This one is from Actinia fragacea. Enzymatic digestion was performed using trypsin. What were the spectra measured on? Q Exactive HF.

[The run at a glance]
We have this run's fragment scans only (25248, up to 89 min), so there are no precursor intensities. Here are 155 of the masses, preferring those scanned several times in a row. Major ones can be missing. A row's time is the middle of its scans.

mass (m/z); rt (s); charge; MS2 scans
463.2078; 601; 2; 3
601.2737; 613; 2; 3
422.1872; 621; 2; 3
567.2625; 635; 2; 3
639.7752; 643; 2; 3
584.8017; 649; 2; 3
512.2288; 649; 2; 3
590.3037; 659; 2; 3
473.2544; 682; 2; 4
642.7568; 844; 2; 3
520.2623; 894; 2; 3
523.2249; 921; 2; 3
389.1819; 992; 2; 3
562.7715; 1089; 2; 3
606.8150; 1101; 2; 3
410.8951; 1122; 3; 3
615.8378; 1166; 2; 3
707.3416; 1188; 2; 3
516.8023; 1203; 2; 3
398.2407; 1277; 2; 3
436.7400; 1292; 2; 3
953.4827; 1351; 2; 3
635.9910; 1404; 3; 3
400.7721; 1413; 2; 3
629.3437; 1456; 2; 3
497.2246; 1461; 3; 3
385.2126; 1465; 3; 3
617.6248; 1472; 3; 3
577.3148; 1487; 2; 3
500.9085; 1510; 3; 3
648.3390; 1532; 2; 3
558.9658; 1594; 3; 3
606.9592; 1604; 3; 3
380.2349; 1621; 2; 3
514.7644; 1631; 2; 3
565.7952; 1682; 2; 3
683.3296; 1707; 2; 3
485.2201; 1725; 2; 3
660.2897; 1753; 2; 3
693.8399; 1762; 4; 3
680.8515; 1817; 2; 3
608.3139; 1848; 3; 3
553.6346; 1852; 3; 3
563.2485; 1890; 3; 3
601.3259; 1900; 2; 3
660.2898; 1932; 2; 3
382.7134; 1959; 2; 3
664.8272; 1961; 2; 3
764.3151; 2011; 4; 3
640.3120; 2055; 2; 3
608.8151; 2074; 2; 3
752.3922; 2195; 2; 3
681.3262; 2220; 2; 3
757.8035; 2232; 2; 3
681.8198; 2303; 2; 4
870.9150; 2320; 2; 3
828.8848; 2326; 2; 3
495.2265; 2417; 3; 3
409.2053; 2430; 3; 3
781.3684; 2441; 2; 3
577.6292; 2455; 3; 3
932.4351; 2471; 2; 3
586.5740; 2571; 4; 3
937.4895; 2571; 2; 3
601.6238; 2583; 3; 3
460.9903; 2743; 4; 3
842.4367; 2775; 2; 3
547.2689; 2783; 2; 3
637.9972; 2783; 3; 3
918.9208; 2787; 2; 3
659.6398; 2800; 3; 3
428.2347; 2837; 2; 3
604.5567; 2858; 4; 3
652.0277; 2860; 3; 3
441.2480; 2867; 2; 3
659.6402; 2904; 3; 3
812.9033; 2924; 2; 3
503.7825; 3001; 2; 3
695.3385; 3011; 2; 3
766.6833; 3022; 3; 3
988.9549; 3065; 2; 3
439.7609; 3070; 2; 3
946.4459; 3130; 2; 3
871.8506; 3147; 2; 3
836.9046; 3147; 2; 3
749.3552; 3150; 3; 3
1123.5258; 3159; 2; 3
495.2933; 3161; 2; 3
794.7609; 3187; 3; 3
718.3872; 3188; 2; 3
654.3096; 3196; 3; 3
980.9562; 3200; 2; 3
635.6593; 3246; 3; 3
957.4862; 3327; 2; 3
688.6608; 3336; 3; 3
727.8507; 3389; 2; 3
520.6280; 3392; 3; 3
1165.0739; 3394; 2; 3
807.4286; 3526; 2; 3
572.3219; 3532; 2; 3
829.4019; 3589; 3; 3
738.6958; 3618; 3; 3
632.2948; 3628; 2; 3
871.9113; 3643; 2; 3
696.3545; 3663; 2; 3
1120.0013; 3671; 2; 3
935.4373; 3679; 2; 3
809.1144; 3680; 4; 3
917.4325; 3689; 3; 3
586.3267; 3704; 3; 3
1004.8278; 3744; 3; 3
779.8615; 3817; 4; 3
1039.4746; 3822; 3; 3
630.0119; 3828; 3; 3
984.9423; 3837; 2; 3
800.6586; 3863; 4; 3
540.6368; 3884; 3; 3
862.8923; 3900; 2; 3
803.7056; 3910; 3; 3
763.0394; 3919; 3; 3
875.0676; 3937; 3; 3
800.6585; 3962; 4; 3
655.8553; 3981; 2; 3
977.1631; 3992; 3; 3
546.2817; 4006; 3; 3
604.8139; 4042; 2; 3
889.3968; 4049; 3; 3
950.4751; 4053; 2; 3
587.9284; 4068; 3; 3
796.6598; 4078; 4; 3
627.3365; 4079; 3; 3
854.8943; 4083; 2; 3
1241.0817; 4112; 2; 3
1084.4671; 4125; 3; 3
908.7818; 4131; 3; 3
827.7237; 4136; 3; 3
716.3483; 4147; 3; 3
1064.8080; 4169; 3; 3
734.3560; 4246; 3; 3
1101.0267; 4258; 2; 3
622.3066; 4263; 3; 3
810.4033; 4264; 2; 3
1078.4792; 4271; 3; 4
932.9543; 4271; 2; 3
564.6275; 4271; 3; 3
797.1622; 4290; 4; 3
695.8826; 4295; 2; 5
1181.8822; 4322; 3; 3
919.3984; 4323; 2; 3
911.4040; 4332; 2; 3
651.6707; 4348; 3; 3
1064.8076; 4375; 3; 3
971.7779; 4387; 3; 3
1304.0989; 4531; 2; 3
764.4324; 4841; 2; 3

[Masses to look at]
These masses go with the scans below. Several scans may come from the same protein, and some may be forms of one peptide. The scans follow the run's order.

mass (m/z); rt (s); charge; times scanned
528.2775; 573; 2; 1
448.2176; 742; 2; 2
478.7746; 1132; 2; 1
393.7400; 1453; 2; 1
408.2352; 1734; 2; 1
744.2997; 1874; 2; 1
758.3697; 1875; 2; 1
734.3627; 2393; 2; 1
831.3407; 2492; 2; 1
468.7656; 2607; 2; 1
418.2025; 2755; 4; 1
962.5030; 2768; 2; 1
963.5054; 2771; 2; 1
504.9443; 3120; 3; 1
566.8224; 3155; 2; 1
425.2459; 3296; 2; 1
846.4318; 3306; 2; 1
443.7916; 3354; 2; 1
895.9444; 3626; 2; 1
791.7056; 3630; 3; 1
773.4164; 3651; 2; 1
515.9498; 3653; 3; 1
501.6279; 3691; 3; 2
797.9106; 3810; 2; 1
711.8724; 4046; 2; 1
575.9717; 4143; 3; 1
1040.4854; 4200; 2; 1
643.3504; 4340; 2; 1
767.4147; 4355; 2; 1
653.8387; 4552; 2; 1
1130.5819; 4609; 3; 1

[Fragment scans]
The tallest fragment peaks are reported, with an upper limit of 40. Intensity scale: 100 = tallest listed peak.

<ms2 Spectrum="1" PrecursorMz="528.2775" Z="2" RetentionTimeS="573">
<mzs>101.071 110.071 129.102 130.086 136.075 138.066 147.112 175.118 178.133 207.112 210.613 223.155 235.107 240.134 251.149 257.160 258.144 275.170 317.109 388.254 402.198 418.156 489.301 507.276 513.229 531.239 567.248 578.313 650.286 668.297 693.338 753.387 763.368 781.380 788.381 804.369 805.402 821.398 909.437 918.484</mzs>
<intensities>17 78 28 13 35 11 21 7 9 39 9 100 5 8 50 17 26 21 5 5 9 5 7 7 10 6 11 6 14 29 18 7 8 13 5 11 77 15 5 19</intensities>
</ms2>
Top hit: HIGGSDTIQK
Probability correct: 99%
From: thioredoxin-disulfide reductase (NADPH) (LOC116305390, A0A6P8IYX5, Actinia tenebrosa)
Assignments: 101.07 is Q immonium, 110.07 is H immonium, 129.10 is y1-H2O, 130.09 is y1-NH3, 147.11 is y1, 223.16 is a2, 251.15 is b2, 257.16 is y2-H2O, 258.14 is y2-NH3, 275.17 is y2, 317.11 is int(GGSD), 388.25 is y3, 489.30 is y4, 567.25 is b6, 650.29 is b7-H2O, 668.30 is b7, 753.39 is a8, 763.37 is b8-H2O, 781.38 is b8, 788.38 is y8-NH3, 805.40 is y8, 909.44 is b9, 918.48 is y9
Probably mixed in: AYQDASTATK (2+), giving 235.11 is b2, 507.28 is y5, 578.31 is y6, 693.34 is y7, 821.40 is y8

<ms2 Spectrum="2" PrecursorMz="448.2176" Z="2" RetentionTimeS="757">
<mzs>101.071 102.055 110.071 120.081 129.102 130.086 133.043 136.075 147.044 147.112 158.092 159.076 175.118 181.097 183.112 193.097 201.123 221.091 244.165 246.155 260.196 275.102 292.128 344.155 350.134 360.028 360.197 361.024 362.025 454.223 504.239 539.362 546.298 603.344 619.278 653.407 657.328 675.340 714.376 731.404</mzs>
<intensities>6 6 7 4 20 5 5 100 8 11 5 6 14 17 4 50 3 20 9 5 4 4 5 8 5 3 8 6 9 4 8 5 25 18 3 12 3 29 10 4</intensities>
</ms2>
Top hit: GYEVSGQR
Probability correct: 95%
From: Fibulin-1-like (LOC116290614, A0A6P8HD15, Actinia tenebrosa)
Assignments: 101.07 is Q immonium, 102.06 is E immonium, 136.08 is Y immonium, 158.09 is y1-NH3, 175.12 is y1, 193.10 is a2, 221.09 is b2, 350.13 is b3, 360.20 is y3, 546.30 is y5, 657.33 is y6-H2O, 675.34 is y6

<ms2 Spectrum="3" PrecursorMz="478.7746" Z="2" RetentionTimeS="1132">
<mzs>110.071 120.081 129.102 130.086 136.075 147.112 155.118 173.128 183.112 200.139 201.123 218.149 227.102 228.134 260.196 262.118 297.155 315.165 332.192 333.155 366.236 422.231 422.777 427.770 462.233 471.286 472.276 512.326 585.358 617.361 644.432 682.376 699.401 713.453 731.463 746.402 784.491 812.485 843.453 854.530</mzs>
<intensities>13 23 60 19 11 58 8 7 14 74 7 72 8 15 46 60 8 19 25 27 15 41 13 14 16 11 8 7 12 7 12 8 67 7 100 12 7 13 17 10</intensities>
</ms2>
Top hit: IPEQITQK
Probability correct: 99%
From: (3R)-3-hydroxyacyl-CoA dehydrogenase (LOC116304234, A0A6P8IUC2, Actinia tenebrosa)
Assignments: 129.10 is y1-H2O, 130.09 is y1-NH3, 147.11 is y1, 422.23 is y7^2, 472.28 is y4-NH3, 617.36 is y5, 682.38 is b6, 746.40 is y6, 843.45 is y7

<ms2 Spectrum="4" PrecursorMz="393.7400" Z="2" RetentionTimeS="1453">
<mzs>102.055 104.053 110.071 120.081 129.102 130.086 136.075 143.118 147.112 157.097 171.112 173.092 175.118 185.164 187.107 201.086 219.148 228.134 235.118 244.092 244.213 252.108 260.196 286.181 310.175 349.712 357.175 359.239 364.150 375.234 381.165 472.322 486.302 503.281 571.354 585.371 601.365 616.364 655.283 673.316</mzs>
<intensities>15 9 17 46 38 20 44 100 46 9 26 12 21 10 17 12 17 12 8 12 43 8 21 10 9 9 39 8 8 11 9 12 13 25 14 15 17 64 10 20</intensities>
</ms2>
Top hit: AVINELK
Probability correct: 65%
From: Protein mago nashi homolog (LOC116287757, A0A6P8H409, Actinia tenebrosa), if the peptide is right
Assignments: 102.06 is E immonium, 129.10 is y1-H2O, 130.09 is y1-NH3, 143.12 is a2, 147.11 is y1, 171.11 is b2, 260.20 is y2, 357.18 is int(INE), 503.28 is y4, 616.36 is y5

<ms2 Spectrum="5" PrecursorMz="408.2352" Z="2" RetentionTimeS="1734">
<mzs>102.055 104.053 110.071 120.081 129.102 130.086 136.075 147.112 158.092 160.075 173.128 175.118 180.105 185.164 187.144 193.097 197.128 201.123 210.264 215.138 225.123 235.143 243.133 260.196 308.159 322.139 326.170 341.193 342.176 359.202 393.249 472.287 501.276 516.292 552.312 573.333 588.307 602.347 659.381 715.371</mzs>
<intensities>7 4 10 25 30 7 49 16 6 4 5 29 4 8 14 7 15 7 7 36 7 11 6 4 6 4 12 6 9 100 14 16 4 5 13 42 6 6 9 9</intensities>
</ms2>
Top hit: ELTIPSR
Probability correct: 98%
From: Copine-8-like isoform X1 (LOC116301423, A0A6P8IHQ0, Actinia tenebrosa)
Assignments: 102.06 is a1, 158.09 is y1-NH3, 175.12 is y1, 215.14 is a2, 225.12 is b2-H2O, 243.13 is b2, 326.17 is b3-H2O, 341.19 is y3-H2O, 342.18 is y3-NH3, 359.20 is y3, 472.29 is y4, 573.33 is y5

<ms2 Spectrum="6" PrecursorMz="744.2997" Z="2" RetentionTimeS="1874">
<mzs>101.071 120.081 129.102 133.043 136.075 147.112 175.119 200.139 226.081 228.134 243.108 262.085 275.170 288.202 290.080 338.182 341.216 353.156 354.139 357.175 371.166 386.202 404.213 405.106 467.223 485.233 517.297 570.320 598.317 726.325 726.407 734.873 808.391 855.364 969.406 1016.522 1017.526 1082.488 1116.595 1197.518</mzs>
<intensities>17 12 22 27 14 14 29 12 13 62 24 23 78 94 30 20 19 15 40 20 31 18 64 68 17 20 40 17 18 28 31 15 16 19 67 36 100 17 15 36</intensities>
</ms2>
Top hit: C(+57.02)EDIDEC(+57.02)VEYR
Probability correct: 85%
From: Fibulin-1-like (LOC116290614, A0A6P8HD15, Actinia tenebrosa)
Assignments: 133.04 is a1, 136.08 is Y immonium, 175.12 is y1, 262.09 is a2, 290.08 is b2, 338.18 is y2, 405.11 is b3, 467.22 is y3, 726.33 is y5, 855.36 is y6

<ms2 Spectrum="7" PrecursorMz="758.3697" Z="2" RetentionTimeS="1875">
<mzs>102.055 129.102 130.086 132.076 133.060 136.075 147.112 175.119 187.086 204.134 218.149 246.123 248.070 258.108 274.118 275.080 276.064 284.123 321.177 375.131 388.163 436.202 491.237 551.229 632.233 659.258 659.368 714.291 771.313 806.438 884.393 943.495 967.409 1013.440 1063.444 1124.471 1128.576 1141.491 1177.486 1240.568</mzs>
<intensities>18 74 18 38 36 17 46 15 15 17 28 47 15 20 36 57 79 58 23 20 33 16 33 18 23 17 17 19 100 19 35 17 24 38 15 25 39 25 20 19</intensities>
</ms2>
Top hit: NC(+57.02)IGQHFAQIEAK
Probability correct: 99%
From: Cholesterol 24-hydroxylase (LOC116291041, A0A6P8HMZ7, Actinia tenebrosa)
Assignments: 102.06 is E immonium, 129.10 is y1-H2O, 130.09 is y1-NH3, 147.11 is y1, 218.15 is y2, 275.08 is b2, 388.16 is b3, 659.37 is y6, 806.44 is y7, 943.50 is y8, 1128.58 is y10

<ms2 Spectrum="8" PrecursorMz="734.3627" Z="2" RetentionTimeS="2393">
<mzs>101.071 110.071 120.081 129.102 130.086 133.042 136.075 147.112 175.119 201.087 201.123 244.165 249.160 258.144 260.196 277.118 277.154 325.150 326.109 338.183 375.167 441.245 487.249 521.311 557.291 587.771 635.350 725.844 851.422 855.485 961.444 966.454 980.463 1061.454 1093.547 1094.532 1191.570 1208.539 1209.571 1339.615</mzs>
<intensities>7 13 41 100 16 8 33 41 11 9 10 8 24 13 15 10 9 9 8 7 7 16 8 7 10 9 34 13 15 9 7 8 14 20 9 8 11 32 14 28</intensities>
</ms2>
Top hit: KMDLENSENFIK
Probability correct: 99%
From: Calcium-transporting ATPase (LOC116307218, A0A6P8J171, Actinia tenebrosa)
Assignments: 120.08 is F immonium, 129.10 is y1-H2O, 130.09 is y1-NH3, 147.11 is y1, 260.20 is y2, 375.17 is b3, 521.31 is y4, 725.84 is precursor-NH3^2, 851.42 is y7, 980.46 is y8, 1061.45 is b9, 1093.55 is y9, 1339.62 is y11

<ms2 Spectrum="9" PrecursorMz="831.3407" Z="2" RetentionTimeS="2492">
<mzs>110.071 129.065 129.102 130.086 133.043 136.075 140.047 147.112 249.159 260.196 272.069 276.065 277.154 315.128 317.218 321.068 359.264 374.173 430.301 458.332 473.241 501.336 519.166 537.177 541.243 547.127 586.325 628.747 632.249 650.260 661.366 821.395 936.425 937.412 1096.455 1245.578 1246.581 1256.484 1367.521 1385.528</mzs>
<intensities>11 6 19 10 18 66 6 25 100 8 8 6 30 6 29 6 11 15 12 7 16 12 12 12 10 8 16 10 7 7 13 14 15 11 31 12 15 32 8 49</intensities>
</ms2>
Top hit: YIEC(+57.02)C(+57.02)DC(+57.02)C(+57.02)ALGIK
Probability correct: 99%
From: Fibulin-1-like (LOC116290614, A0A6P8HD15, Actinia tenebrosa)
Assignments: 129.10 is y1-H2O, 130.09 is y1-NH3, 133.04 is C(cam) immonium, 136.08 is Y immonium, 147.11 is y1, 249.16 is a2, 260.20 is y2, 276.07 is int(C(+57.02)D), 277.15 is b2, 317.22 is y3, 321.07 is int(C(+57.02)C(+57.02)), 430.30 is y4, 501.34 is y5, 628.75 is y10^2, 661.37 is y6, 821.40 is y7, 936.43 is y8, 1096.46 is y9, 1256.48 is y10, 1367.52 is y11-H2O, 1385.53 is y11

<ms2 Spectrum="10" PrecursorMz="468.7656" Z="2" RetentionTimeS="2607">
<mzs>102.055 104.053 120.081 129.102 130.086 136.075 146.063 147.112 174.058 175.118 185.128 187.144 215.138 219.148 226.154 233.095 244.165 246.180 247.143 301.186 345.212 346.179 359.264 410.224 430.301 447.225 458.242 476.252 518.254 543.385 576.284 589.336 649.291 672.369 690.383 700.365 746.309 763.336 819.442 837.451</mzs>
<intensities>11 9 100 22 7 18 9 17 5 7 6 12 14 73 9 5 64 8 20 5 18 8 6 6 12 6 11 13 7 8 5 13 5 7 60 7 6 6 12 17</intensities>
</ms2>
Top hit: VFTIMTPK
Probability correct: 99%
From: Uncharacterized protein LOC116295620 isoform X3 (LOC116295620, A0A6P8HSK9, Actinia tenebrosa)
Assignments: 104.05 is M immonium, 120.08 is F immonium, 129.10 is y1-H2O, 130.09 is y1-NH3, 147.11 is y1, 187.14 is int(TI-CO), 215.14 is int(TI), 219.15 is a2, 226.15 is y2-H2O, 233.10 is int(MT), 244.17 is y2, 247.14 is b2, 345.21 is y3, 346.18 is int(TIM), 410.22 is y7-H2O^2, 447.23 is int(TIMT), 458.24 is y4-H2O, 476.25 is y4, 589.34 is y5, 672.37 is y6-H2O, 690.38 is y6, 819.44 is y7-H2O, 837.45 is y7

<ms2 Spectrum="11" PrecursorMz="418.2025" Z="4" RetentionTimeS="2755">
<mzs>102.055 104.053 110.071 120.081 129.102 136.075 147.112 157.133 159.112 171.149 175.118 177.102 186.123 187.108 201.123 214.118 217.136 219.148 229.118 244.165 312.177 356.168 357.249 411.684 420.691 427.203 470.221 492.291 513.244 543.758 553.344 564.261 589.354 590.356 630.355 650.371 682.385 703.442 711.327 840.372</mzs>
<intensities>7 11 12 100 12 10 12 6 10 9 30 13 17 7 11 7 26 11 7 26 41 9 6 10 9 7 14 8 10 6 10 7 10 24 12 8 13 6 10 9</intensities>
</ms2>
Top hit: NPPGFAFVEFHDHR
Probability correct: 99%
From: Serine/arginine-rich splicing factor 3-like (LOC116306684, A0A6P8IYP0, Actinia tenebrosa)
Assignments: 102.06 is E immonium, 110.07 is H immonium, 120.08 is F immonium, 175.12 is y1, 201.12 is int(VE-CO), 229.12 is int(VE), 312.18 is y2, 356.17 is y5^2, 411.68 is y6-H2O^2, 420.69 is y6^2, 427.20 is y3, 470.22 is y7^2, 513.24 is b5, 543.76 is y8^2, 564.26 is y4, 711.33 is y5, 840.37 is y6

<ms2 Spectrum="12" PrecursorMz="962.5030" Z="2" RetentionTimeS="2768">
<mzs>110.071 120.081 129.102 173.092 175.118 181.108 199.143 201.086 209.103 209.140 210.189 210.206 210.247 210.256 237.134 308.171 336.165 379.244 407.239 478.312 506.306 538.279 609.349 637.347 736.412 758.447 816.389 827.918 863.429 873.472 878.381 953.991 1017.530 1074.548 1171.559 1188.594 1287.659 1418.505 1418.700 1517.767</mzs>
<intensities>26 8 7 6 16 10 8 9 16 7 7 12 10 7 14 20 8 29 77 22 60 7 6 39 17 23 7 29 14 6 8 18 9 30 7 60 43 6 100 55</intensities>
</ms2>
Top hit: VVAHVMVNGGSDAASLLQR
Probability correct: 99%
From: Basic proline-rich protein-like (LOC116304569, A0A6P8IVP7, Actinia tenebrosa)
Assignments: 110.07 is H immonium, 175.12 is y1, 181.11 is int(AH-CO), 199.14 is b2, 209.10 is int(AH), 209.14 is int(HV-CO), 237.13 is int(HV), 308.17 is int(VAH), 379.24 is a4, 407.24 is b4, 478.31 is a5, 506.31 is b5, 609.35 is a6, 637.35 is b6, 736.41 is b7, 758.45 is y7, 827.92 is y16^2, 863.43 is y17^2, 873.47 is y8, 953.99 is precursor-NH3^2, 1017.53 is y10, 1074.55 is y11, 1171.56 is y12-NH3, 1188.59 is y12, 1287.66 is y13, 1418.70 is y14, 1517.77 is y15

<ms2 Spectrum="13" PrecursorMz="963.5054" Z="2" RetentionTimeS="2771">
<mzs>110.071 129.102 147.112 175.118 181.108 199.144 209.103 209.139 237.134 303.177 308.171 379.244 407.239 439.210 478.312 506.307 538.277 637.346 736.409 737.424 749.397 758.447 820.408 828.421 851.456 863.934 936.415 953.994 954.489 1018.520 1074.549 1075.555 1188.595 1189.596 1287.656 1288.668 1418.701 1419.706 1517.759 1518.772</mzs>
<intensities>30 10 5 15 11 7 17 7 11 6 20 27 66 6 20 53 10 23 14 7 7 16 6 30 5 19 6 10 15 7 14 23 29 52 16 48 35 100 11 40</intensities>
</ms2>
Top hit: VVAHVMVN(+0.98)GGSDAASLLQR selected as M+1
Probability correct: 60%
Other candidates: VVAHVMVNGGSDAASLLQR selected as M+2 (confidence 30%)
From: Basic proline-rich protein-like (LOC116304569, A0A6P8IVP7, Actinia tenebrosa)
Assignments, taking the likeliest candidate: 110.07 is H immonium, 175.12 is y1, 181.11 is int(AH-CO), 199.14 is b2, 209.10 is int(AH), 209.14 is int(HV-CO), 237.13 is int(HV), 303.18 is y2, 308.17 is int(VAH), 379.24 is a4, 407.24 is b4, 439.21 is int(AHVM), 478.31 is a5, 506.31 is b5, 637.35 is b6, 736.41 is b7, 758.45 is y7, 828.42 is y16^2, 851.46 is b8, 863.93 is y17^2, 953.99 is precursor-H2O^2, 954.49 is precursor-NH3^2, 1074.55 is y11, 1075.56 is y11 M+1, 1189.60 is y12, 1288.67 is y13, 1419.71 is y14, 1518.77 is y15

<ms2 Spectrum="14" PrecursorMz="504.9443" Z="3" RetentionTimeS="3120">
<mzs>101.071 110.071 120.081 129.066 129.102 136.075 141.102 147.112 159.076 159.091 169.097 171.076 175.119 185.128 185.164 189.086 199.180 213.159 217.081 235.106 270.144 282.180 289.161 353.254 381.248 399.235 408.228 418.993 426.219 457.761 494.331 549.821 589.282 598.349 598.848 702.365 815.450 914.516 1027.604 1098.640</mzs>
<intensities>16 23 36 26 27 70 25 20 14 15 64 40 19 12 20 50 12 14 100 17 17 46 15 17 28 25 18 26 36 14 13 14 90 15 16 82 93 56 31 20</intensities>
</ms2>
Top hit: TDTPALVLLYHNR
Probability correct: 99%
From: Thioredoxin domain-containing protein 16-like (LOC116302616, A0A6P8IN64, Actinia tenebrosa)
Assignments: 110.07 is H immonium, 136.08 is Y immonium, 141.10 is int(PA-CO), 169.10 is int(PA), 175.12 is y1, 185.13 is int(AL), 185.16 is int(LV-CO), 189.09 is a2, 213.16 is int(LV), 217.08 is b2, 270.14 is int(TPA), 282.18 is int(PAL), 289.16 is y2, 381.25 is int(PALV), 399.24 is y10^3, 408.23 is y6^2, 426.22 is y3, 457.76 is y7^2, 494.33 is int(PALVL), 549.82 is y9^2, 589.28 is y4, 598.35 is y10^2, 598.85 is y10^2 M+1, 702.37 is y5, 815.45 is y6, 914.52 is y7, 1027.60 is y8, 1098.64 is y9

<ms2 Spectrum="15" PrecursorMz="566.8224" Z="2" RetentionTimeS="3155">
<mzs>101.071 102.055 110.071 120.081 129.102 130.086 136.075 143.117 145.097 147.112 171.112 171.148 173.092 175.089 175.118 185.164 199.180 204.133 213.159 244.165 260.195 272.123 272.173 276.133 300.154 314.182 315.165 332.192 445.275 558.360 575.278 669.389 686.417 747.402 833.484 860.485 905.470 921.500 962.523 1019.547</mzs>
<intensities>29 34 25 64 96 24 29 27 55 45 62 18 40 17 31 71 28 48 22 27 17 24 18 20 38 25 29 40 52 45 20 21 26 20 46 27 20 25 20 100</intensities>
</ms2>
Top hit: IGEFQLLQGK
Probability correct: 99%
From: Isovaleryl-CoA dehydrogenase, mitochondrial (LOC116296749, A0A6P8HZ27, Actinia tenebrosa)
Assignments: 101.07 is Q immonium, 102.06 is E immonium, 120.08 is F immonium, 129.10 is y1-H2O, 130.09 is y1-NH3, 143.12 is a2, 147.11 is y1, 171.11 is b2, 204.13 is y2, 276.13 is int(FQ), 300.15 is b3, 314.18 is y3-H2O, 315.17 is y3-NH3, 332.19 is y3, 445.28 is y4, 558.36 is y5, 575.28 is b5, 669.39 is y6-NH3, 686.42 is y6, 833.48 is y7, 962.52 is y8, 1019.55 is y9

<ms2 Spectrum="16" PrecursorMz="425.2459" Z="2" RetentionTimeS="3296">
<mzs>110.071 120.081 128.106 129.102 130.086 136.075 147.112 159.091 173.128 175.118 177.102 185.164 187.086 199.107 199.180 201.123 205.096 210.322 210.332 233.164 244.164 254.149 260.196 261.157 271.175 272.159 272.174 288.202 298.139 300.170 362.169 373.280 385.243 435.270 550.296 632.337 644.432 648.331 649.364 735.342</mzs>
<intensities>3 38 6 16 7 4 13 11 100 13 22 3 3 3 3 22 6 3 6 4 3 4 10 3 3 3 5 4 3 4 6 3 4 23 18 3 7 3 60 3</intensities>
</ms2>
Top hit: SIVDFIR
Probability correct: 98%
From: Thioredoxin domain-containing protein 16-like (LOC116302616, A0A6P8IN64, Actinia tenebrosa)
Assignments: 120.08 is F immonium, 173.13 is a2, 175.12 is y1, 201.12 is b2, 233.16 is int(FI-CO), 261.16 is int(FI), 271.18 is y2-NH3, 288.20 is y2, 362.17 is int(VDF), 435.27 is y3, 550.30 is y4, 632.34 is y5-NH3, 649.36 is y5

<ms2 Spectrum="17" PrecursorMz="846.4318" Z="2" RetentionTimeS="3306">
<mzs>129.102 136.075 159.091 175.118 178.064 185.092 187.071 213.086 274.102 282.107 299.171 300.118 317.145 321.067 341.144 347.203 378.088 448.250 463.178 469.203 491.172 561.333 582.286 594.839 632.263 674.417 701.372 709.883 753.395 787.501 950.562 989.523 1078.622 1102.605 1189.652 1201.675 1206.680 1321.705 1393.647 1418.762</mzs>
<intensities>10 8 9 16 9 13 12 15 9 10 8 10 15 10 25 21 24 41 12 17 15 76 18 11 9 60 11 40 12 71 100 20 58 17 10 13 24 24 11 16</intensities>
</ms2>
Top hit: C(+57.02)C(+57.02)GIVIGTGLNTEIGK
Probability correct: 90%
From: Calcium-transporting ATPase (LOC116307218, A0A6P8J171, Actinia tenebrosa)
Assignments: 129.10 is y1-H2O, 321.07 is b2, 378.09 is b3, 463.18 is a4, 491.17 is b4, 989.52 is y10, 1102.61 is y11, 1201.68 is y12

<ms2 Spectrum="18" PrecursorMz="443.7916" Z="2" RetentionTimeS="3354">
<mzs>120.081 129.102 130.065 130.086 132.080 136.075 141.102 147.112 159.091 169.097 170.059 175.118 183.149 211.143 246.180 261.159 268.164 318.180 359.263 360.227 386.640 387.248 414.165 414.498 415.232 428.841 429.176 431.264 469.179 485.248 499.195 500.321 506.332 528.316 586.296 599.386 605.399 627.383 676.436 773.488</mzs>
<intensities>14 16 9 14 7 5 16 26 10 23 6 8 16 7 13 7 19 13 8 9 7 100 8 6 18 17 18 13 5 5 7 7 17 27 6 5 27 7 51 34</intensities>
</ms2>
Top hit: LPAVFLVK
Probability correct: 99%
From: Thioredoxin domain-containing protein 16-like (LOC116302616, A0A6P8IN64, Actinia tenebrosa)
Assignments: 120.08 is F immonium, 129.10 is y1-H2O, 130.09 is y1-NH3, 141.10 is int(PA-CO), 147.11 is y1, 169.10 is int(PA), 183.15 is a2, 211.14 is b2, 246.18 is y2, 261.16 is int(FL), 268.16 is int(PAV), 318.18 is int(AVF), 359.26 is y3, 360.23 is int(VFL), 387.25 is y7^2, 415.23 is int(PAVF), 431.26 is int(AVFL), 500.32 is a5, 506.33 is y4, 528.32 is b5, 605.40 is y5, 627.38 is int(PAVFLV), 676.44 is y6, 773.49 is y7

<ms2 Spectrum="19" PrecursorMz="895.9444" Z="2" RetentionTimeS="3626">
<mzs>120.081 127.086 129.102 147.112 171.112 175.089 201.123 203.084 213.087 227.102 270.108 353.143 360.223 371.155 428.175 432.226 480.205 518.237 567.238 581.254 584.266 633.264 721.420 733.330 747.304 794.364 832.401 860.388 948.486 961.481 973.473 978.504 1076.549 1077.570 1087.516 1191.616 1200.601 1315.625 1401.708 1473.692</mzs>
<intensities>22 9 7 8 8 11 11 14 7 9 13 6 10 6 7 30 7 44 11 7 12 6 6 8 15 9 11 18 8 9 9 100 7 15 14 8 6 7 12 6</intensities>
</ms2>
Top hit: VAFGTDLNIINDPNC(+57.02)K
Probability correct: 99%
From: Cholesterol 24-hydroxylase (LOC116291041, A0A6P8HMZ7, Actinia tenebrosa)
Assignments: 120.08 is F immonium, 129.10 is y1-H2O, 147.11 is y1, 171.11 is b2, 518.24 is y4, 633.26 is y5, 747.30 is y6, 860.39 is y7, 973.47 is y8, 1087.52 is y9, 1200.60 is y10, 1315.63 is y11, 1473.69 is y13
Probably mixed in: EVGPDTNVPC(+57.02)FTLNVK (2+), giving 360.22 is y3, 721.42 is y6, 978.50 is y8, 1077.57 is y9, 1191.62 is y10

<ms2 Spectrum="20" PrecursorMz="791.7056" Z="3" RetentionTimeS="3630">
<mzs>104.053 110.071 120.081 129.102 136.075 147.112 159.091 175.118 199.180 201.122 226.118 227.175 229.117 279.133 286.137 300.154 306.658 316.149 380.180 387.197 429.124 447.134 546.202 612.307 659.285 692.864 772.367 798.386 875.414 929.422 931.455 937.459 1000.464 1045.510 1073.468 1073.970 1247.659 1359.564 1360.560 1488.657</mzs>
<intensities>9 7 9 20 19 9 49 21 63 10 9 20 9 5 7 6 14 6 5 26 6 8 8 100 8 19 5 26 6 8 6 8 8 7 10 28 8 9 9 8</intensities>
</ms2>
Top hit: IIDDSEVLKEDDAMWPQPDR selected as M+1
Probability correct: 90%
From: Protein mago nashi homolog (LOC116287757, A0A6P8H409, Actinia tenebrosa)
Assignments: 104.05 is M immonium, 159.09 is W immonium, 175.12 is y1, 199.18 is a2, 201.12 is int(ID-CO), 226.12 is int(PQ), 227.18 is b2, 229.12 is int(ID), 306.66 is y5^2, 316.15 is int(SEV), 387.20 is y3, 447.13 is int(DDSE), 612.31 is y5, 772.37 is b7, 798.39 is y6, 929.42 is y7, 1000.46 is y8, 1073.47 is y18^2, 1073.97 is y18^2 M+1, 1359.56 is y11, 1360.56 is y11 M+1

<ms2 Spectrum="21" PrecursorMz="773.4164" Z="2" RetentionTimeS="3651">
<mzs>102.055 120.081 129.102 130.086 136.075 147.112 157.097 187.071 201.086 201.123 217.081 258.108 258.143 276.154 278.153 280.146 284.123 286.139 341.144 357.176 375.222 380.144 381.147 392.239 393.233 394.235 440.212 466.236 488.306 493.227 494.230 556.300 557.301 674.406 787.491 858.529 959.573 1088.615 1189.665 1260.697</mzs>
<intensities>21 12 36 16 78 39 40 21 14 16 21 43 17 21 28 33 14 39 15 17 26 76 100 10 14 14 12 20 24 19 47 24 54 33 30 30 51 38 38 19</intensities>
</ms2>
Top hit: VGEATETALSVLVEK
Probability correct: 90%
From: Calcium-transporting ATPase (LOC116307218, A0A6P8J171, Actinia tenebrosa)
Assignments: 102.06 is E immonium, 129.10 is a2, 130.09 is y1-NH3, 147.11 is y1, 157.10 is b2, 187.07 is int(GE), 201.09 is int(EA), 201.12 is int(LS), 258.11 is int(GEA), 258.14 is a3, 276.15 is y2, 286.14 is b3, 357.18 is b4, 375.22 is y3, 440.21 is b5-H2O, 488.31 is y4, 674.41 is y6, 787.49 is y7, 858.53 is y8, 959.57 is y9, 1088.62 is y10, 1189.67 is y11, 1260.70 is y12

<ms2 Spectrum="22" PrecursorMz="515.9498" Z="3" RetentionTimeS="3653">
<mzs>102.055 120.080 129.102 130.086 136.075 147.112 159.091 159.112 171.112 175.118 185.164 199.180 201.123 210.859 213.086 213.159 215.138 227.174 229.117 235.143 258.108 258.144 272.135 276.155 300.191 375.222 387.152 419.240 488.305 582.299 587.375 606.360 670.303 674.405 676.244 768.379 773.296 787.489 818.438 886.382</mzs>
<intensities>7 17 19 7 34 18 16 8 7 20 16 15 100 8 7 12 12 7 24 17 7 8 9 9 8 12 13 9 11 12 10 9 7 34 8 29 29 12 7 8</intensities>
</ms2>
Same neutral mass as scan 21, at another charge and at about the same time. The peaks in common include that scan's y1, y2, y3, y4, y6 and y7.
Top hit: VGEATETALSVLVEK
Probability correct: 98%
From: Calcium-transporting ATPase (LOC116307218, A0A6P8J171, Actinia tenebrosa)
Assignments: 102.06 is E immonium, 129.10 is a2, 130.09 is y1-NH3, 147.11 is y1, 258.11 is int(GEA), 258.14 is a3, 276.16 is y2, 300.19 is int(LSV), 375.22 is y3, 488.31 is y4, 587.38 is y5, 670.30 is b7-H2O, 674.41 is y6, 787.49 is y7

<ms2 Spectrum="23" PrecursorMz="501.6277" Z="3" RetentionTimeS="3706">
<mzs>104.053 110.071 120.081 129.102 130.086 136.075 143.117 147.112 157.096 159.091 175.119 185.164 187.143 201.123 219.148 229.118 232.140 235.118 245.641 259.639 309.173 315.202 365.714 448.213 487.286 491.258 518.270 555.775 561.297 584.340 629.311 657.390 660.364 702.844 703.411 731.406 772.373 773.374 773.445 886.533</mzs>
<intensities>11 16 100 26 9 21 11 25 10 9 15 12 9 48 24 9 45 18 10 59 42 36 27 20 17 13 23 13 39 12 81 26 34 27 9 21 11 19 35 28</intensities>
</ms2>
Top hit: KLGDLGFLGITAPAK selected as M+2
Probability correct: 85%
From: Isovaleryl-CoA dehydrogenase, mitochondrial (LOC116296749, A0A6P8HZ27, Actinia tenebrosa)
Assignments: 120.08 is F immonium, 129.10 is y1-H2O, 130.09 is y1-NH3, 147.11 is y1, 201.12 is y2-NH3, 315.20 is y3, 487.29 is y5, 584.34 is b6, 657.39 is y7, 703.41 is a7, 731.41 is b7

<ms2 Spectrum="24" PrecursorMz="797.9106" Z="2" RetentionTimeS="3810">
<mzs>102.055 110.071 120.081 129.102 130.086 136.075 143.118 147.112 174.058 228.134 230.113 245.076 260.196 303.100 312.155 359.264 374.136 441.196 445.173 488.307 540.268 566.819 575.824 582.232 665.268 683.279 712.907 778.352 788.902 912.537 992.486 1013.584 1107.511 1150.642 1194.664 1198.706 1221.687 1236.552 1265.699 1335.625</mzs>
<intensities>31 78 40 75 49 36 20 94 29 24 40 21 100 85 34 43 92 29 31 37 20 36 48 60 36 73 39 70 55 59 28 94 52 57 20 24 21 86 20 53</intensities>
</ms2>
Top hit: (+42.01)-MEAAHTLPVDEVLK
Probability correct: 99%
From: Calcium-transporting ATPase (LOC116307218, A0A6P8J171, Actinia tenebrosa)
Assignments: 102.06 is E immonium, 110.07 is H immonium, 129.10 is y1-H2O, 130.09 is y1-NH3, 147.11 is y1, 174.06 is b1, 245.08 is int(DE), 260.20 is y2, 303.10 is b2, 312.16 is int(PVD), 359.26 is y3, 374.14 is b3, 441.20 is int(PVDE), 445.17 is b4, 488.31 is y4, 540.27 is int(PVDEV), 566.82 is y10-H2O^2, 575.82 is y10^2, 582.23 is b5, 665.27 is b6-H2O, 683.28 is b6, 778.35 is b7-H2O, 788.90 is precursor-H2O^2, 912.54 is y8, 992.49 is b9, 1013.58 is y9, 1107.51 is b10, 1150.64 is y10, 1221.69 is y11, 1236.55 is b11, 1335.63 is b12

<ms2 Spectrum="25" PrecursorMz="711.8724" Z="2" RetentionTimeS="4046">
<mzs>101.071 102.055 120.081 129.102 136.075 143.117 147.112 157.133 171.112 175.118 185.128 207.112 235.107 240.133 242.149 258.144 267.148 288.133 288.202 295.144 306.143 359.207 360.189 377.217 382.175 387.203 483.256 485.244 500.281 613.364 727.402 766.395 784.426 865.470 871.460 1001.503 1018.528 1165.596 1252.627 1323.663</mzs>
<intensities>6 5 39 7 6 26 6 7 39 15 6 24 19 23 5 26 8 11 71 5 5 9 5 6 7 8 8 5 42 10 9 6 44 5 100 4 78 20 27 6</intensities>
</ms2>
Top hit: VASFFSGNLPDLR
Probability correct: 99%
From: Cholesterol 24-hydroxylase (LOC116291041, A0A6P8HMZ7, Actinia tenebrosa)
Assignments: 120.08 is F immonium, 143.12 is a2, 171.11 is b2, 175.12 is y1, 207.11 is int(SF-CO), 235.11 is int(SF), 240.13 is b3-H2O, 258.14 is b3, 267.15 is int(FF-CO), 288.13 is int(ASF-H2O), 288.20 is y2, 295.14 is int(FF), 306.14 is int(ASF), 382.18 is int(SFF), 387.20 is b4-H2O, 483.26 is y4-NH3, 500.28 is y4, 613.36 is y5, 727.40 is y6, 784.43 is y7, 871.46 is y8, 1001.50 is y9-NH3, 1018.53 is y9, 1165.60 is y10, 1252.63 is y11, 1323.66 is y12

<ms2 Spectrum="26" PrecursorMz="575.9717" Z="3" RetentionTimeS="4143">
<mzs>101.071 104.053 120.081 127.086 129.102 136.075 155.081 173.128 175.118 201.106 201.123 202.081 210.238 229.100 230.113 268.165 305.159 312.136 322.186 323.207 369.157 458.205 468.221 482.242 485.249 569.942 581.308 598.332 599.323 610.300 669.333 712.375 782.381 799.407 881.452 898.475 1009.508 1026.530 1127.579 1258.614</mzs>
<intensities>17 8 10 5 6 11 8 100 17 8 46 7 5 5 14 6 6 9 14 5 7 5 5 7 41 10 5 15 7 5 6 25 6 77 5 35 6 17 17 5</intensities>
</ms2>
Top hit: TVLGPMTQVSNIYFR
Probability correct: 99%
From: Basic proline-rich protein-like (LOC116304569, A0A6P8IVP7, Actinia tenebrosa)
Assignments: 101.07 is Q immonium, 104.05 is M immonium, 120.08 is F immonium, 127.09 is int(GP-CO), 136.08 is Y immonium, 155.08 is int(GP), 173.13 is a2, 175.12 is y1, 201.11 is int(PM-CO), 201.12 is b2, 202.08 is int(SN), 229.10 is int(PM), 230.11 is int(TQ), 268.17 is int(LGP), 305.16 is y2-NH3, 322.19 is y2, 458.21 is int(PMTQ), 468.22 is y3-NH3, 485.25 is y3, 581.31 is b6-H2O, 598.33 is y4, 599.32 is b6, 669.33 is y11-H2O^2, 712.38 is y5, 782.38 is y6-NH3, 799.41 is y6, 881.45 is y7-NH3, 898.48 is y7, 1009.51 is y8-NH3, 1026.53 is y8, 1127.58 is y9, 1258.61 is y10

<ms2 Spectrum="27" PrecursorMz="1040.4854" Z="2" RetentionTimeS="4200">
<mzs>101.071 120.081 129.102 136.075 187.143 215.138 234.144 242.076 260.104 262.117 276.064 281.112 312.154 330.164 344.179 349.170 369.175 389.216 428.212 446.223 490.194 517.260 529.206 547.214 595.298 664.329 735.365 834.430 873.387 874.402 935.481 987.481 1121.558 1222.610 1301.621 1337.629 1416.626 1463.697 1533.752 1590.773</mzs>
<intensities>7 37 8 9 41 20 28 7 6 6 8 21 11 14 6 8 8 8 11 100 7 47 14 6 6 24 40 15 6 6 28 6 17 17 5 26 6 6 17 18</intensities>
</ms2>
Top hit: TIDC(+57.02)GPVDTWTVAFAPDSK
Probability correct: 99%
From: WD repeat-containing protein 61-like (LOC116307214, A0A6P8J5N8, Actinia tenebrosa)
Assignments: 120.08 is F immonium, 129.10 is y1-H2O, 187.14 is a2, 215.14 is b2, 234.14 is y2, 276.06 is int(DC(+57.02)), 312.15 is b3-H2O, 330.16 is b3, 349.17 is y3, 369.18 is int(GPVD), 389.22 is int(VAFA), 428.21 is y4-H2O, 446.22 is y4, 490.19 is b4, 517.26 is y5, 529.21 is b5-H2O, 547.21 is b5, 664.33 is y6, 735.37 is y7, 834.43 is y8, 935.48 is y9, 1121.56 is y10, 1222.61 is y11, 1337.63 is y12, 1533.75 is y14, 1590.77 is y15

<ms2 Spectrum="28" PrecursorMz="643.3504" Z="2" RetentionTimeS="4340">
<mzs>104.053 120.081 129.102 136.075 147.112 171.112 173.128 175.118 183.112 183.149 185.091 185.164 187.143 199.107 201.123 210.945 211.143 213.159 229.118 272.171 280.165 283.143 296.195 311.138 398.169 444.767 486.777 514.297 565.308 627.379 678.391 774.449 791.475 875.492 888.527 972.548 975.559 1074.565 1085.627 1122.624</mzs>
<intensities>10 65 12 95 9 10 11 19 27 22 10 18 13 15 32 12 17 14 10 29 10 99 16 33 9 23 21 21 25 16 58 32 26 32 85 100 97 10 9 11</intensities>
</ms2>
Top hit: YFSPILNYLR
Probability correct: 99%
From: BTB/POZ domain-containing protein KCTD5-like isoform X1 (LOC116295037, A0A6P8I137, Actinia tenebrosa)
Assignments: 120.08 is F immonium, 136.08 is Y immonium, 175.12 is y1, 183.15 is int(PI-CO), 185.09 is int(SP), 211.14 is int(PI), 283.14 is a2, 311.14 is b2, 398.17 is b3, 444.77 is y7^2, 565.31 is y4, 678.39 is y5, 774.45 is y6-NH3, 791.48 is y6, 888.53 is y7, 975.56 is y8, 1122.62 is y9

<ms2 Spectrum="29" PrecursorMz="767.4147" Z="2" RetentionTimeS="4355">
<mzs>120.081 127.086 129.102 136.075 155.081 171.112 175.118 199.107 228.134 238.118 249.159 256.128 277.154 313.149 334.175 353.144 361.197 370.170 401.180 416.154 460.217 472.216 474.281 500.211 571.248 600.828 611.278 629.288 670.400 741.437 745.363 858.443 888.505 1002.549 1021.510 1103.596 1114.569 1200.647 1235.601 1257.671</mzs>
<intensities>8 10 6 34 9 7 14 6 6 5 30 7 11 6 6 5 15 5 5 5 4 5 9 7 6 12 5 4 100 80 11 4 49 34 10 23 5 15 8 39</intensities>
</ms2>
Top hit: LYGPTNFAPVIWR
Probability correct: 99%
From: Copine-8-like isoform X1 (LOC116301423, A0A6P8IHQ0, Actinia tenebrosa)
Assignments: 120.08 is F immonium, 127.09 is int(GP-CO), 136.08 is Y immonium, 155.08 is int(GP), 171.11 is int(PT-CO), 175.12 is y1, 199.11 is int(PT), 238.12 is int(GPT-H2O), 249.16 is a2, 256.13 is int(GPT), 277.15 is b2, 313.15 is int(PTN), 334.18 is b3, 361.20 is y2, 370.17 is int(GPTN), 460.22 is int(PTNF), 474.28 is y3, 600.83 is y10^2, 629.29 is b6-NH3, 670.40 is y5, 741.44 is y6, 888.51 is y7, 1002.55 is y8, 1103.60 is y9, 1200.65 is y10, 1257.67 is y11
Probably mixed in: NWDVYLPELAC(+57.02)R (2+), giving 416.15 is b3, 745.36 is y6, 858.44 is y7, 1021.51 is y8, 1235.60 is y10

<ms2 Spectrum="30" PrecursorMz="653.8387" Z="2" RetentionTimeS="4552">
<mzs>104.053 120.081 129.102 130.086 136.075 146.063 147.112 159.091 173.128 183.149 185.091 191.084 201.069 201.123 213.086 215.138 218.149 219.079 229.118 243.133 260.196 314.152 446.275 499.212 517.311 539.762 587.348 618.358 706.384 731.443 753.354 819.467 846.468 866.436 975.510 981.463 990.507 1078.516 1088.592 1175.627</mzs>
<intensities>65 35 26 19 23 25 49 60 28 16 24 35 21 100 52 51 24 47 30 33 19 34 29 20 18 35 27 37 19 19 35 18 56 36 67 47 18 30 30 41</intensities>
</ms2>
Top hit: MSLEDITAWIK
Probability correct: 99%
From: Thioredoxin domain-containing protein 16-like (LOC116302616, A0A6P8IN64, Actinia tenebrosa)
Assignments: 104.05 is M immonium, 129.10 is y1-H2O, 130.09 is y1-NH3, 147.11 is y1, 159.09 is W immonium, 173.13 is int(SL-CO), 191.08 is a2, 201.07 is b2-H2O, 201.12 is int(SL), 215.14 is int(IT), 219.08 is b2, 229.12 is int(DI), 243.13 is int(LE), 260.20 is y2, 314.15 is b3-H2O, 446.28 is y3, 517.31 is y4, 618.36 is y5, 731.44 is y6, 846.47 is y7, 975.51 is y8, 1088.59 is y9, 1175.63 is y10

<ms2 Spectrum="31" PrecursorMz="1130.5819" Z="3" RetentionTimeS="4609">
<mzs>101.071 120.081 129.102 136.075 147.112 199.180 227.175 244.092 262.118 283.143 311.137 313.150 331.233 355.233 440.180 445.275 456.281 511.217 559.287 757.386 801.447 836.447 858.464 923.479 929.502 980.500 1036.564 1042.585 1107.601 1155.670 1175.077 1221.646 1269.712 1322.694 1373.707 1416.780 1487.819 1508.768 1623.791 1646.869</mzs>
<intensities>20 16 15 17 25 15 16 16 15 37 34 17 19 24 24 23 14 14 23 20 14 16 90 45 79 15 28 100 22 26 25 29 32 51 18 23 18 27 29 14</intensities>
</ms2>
Top hit: LLQTWDPDKYLNEQSAAFNILAGNLENAIK
Probability correct: 99%
From: Basic proline-rich protein-like (LOC116304569, A0A6P8IVP7, Actinia tenebrosa)
Assignments: 101.07 is Q immonium, 120.08 is F immonium, 129.10 is y1-H2O, 136.08 is Y immonium, 147.11 is y1, 199.18 is a2, 227.18 is b2, 244.09 is int(NE), 262.12 is int(FN), 331.23 is y3, 355.23 is b3, 445.28 is y4, 456.28 is b4, 757.39 is b6, 801.45 is y7, 858.46 is y8, 929.50 is y9, 1042.59 is y10, 1155.67 is y11, 1269.71 is y12, 1373.71 is b11, 1416.78 is y13, 1487.82 is y14

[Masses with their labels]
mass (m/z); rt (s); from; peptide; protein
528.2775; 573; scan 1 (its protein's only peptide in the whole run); HIGGSDTIQK; thioredoxin-disulfide reductase (NADPH) (A0A6P8IYX5) (rests on one peptide)
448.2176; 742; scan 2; GYEVSGQR; Fibulin-1-like (A0A6P8HD15)
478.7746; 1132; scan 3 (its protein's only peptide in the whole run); IPEQITQK; (3R)-3-hydroxyacyl-CoA dehydrogenase (A0A6P8IUC2) (rests on one peptide)
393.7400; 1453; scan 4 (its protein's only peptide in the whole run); AVINELK (uncertain); Protein mago nashi homolog (A0A6P8H409), if the peptide is right (rests on one peptide)
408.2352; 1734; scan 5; ELTIPSR; Copine-8-like isoform X1 (A0A6P8IHQ0)
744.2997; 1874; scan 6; C(+57.02)EDIDEC(+57.02)VEYR; Fibulin-1-like (A0A6P8HD15)
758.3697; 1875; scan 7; NC(+57.02)IGQHFAQIEAK; Cholesterol 24-hydroxylase (A0A6P8HMZ7)
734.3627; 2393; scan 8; KMDLENSENFIK; Calcium-transporting ATPase (A0A6P8J171)
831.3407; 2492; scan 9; YIEC(+57.02)C(+57.02)DC(+57.02)C(+57.02)ALGIK; Fibulin-1-like (A0A6P8HD15)
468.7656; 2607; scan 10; VFTIMTPK; Uncharacterized protein LOC116295620 isoform X3 (A0A6P8HSK9)
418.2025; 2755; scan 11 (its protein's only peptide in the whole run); NPPGFAFVEFHDHR; Serine/arginine-rich splicing factor 3-like (A0A6P8IYP0) (rests on one peptide)
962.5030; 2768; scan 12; VVAHVMVNGGSDAASLLQR; Basic proline-rich protein-like (A0A6P8IVP7)
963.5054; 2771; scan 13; VVAHVMVN(+0.98)GGSDAASLLQR selected as M+1 (uncertain); Basic proline-rich protein-like (A0A6P8IVP7)
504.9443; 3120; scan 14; TDTPALVLLYHNR; Thioredoxin domain-containing protein 16-like (A0A6P8IN64)
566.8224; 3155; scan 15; IGEFQLLQGK; Isovaleryl-CoA dehydrogenase, mitochondrial (A0A6P8HZ27)
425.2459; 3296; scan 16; SIVDFIR; Thioredoxin domain-containing protein 16-like (A0A6P8IN64)
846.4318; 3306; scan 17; C(+57.02)C(+57.02)GIVIGTGLNTEIGK; Calcium-transporting ATPase (A0A6P8J171)
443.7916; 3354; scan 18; LPAVFLVK; Thioredoxin domain-containing protein 16-like (A0A6P8IN64)
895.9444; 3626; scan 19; VAFGTDLNIINDPNC(+57.02)K; Cholesterol 24-hydroxylase (A0A6P8HMZ7)
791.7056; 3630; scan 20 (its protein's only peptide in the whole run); IIDDSEVLKEDDAMWPQPDR selected as M+1; Protein mago nashi homolog (A0A6P8H409) (rests on one peptide)
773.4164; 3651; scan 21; VGEATETALSVLVEK; Calcium-transporting ATPase (A0A6P8J171)
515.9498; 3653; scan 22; VGEATETALSVLVEK; Calcium-transporting ATPase (A0A6P8J171)
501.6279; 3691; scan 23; KLGDLGFLGITAPAK selected as M+2; Isovaleryl-CoA dehydrogenase, mitochondrial (A0A6P8HZ27)
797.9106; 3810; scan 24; (+42.01)-MEAAHTLPVDEVLK; Calcium-transporting ATPase (A0A6P8J171)
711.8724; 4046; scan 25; VASFFSGNLPDLR; Cholesterol 24-hydroxylase (A0A6P8HMZ7)
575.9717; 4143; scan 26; TVLGPMTQVSNIYFR; Basic proline-rich protein-like (A0A6P8IVP7)
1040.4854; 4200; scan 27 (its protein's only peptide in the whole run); TIDC(+57.02)GPVDTWTVAFAPDSK; WD repeat-containing protein 61-like (A0A6P8J5N8) (rests on one peptide)
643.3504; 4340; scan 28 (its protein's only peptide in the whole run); YFSPILNYLR; BTB/POZ domain-containing protein KCTD5-like isoform X1 (A0A6P8I137) (rests on one peptide)
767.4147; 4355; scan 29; LYGPTNFAPVIWR; Copine-8-like isoform X1 (A0A6P8IHQ0)
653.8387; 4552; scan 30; MSLEDITAWIK; Thioredoxin domain-containing protein 16-like (A0A6P8IN64)
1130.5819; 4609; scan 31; LLQTWDPDKYLNEQSAAFNILAGNLENAIK; Basic proline-rich protein-like (A0A6P8IVP7)

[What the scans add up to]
- Scans 2, 6 and 9: 3 peptides of Fibulin-1-like (LOC116290614, A0A6P8HD15, Actinia tenebrosa). These scans cover residues 117-129, 307-314 and 580-590 of its 1026 residues.
- Scans 5 and 29: 2 peptides of Copine-8-like isoform X1 (LOC116301423, A0A6P8IHQ0, Actinia tenebrosa). These scans cover residues 224-230 and 419-431 of its 622 residues.
- Scans 7, 19 and 25: 3 peptides of Cholesterol 24-hydroxylase (LOC116291041, A0A6P8HMZ7, Actinia tenebrosa). These scans cover residues 40-52, 196-211 and 442-454 of its 498 residues.
- Scans 8, 17, 21, 22 and 24: 4 peptides of Calcium-transporting ATPase (LOC116307218, A0A6P8J171, Actinia tenebrosa). These scans cover residues 1-14, 219-234, 437-451 and 578-589 of its 1007 residues.
- Scans 12, 13, 26 and 31: 3 peptides of Basic proline-rich protein-like (LOC116304569, A0A6P8IVP7, Actinia tenebrosa). These scans cover residues 204-248 and 262-280 of its 302 residues.
- Scans 14, 16, 18 and 30: 4 peptides of Thioredoxin domain-containing protein 16-like (LOC116302616, A0A6P8IN64, Actinia tenebrosa). These scans cover residues 760-767, 786-792, 871-883 and 893-903 of its 996 residues.
- Scans 15 and 23: 2 peptides of Isovaleryl-CoA dehydrogenase, mitochondrial (LOC116296749, A0A6P8HZ27, Actinia tenebrosa). These scans cover residues 82-96 and 315-324 of its 422 residues.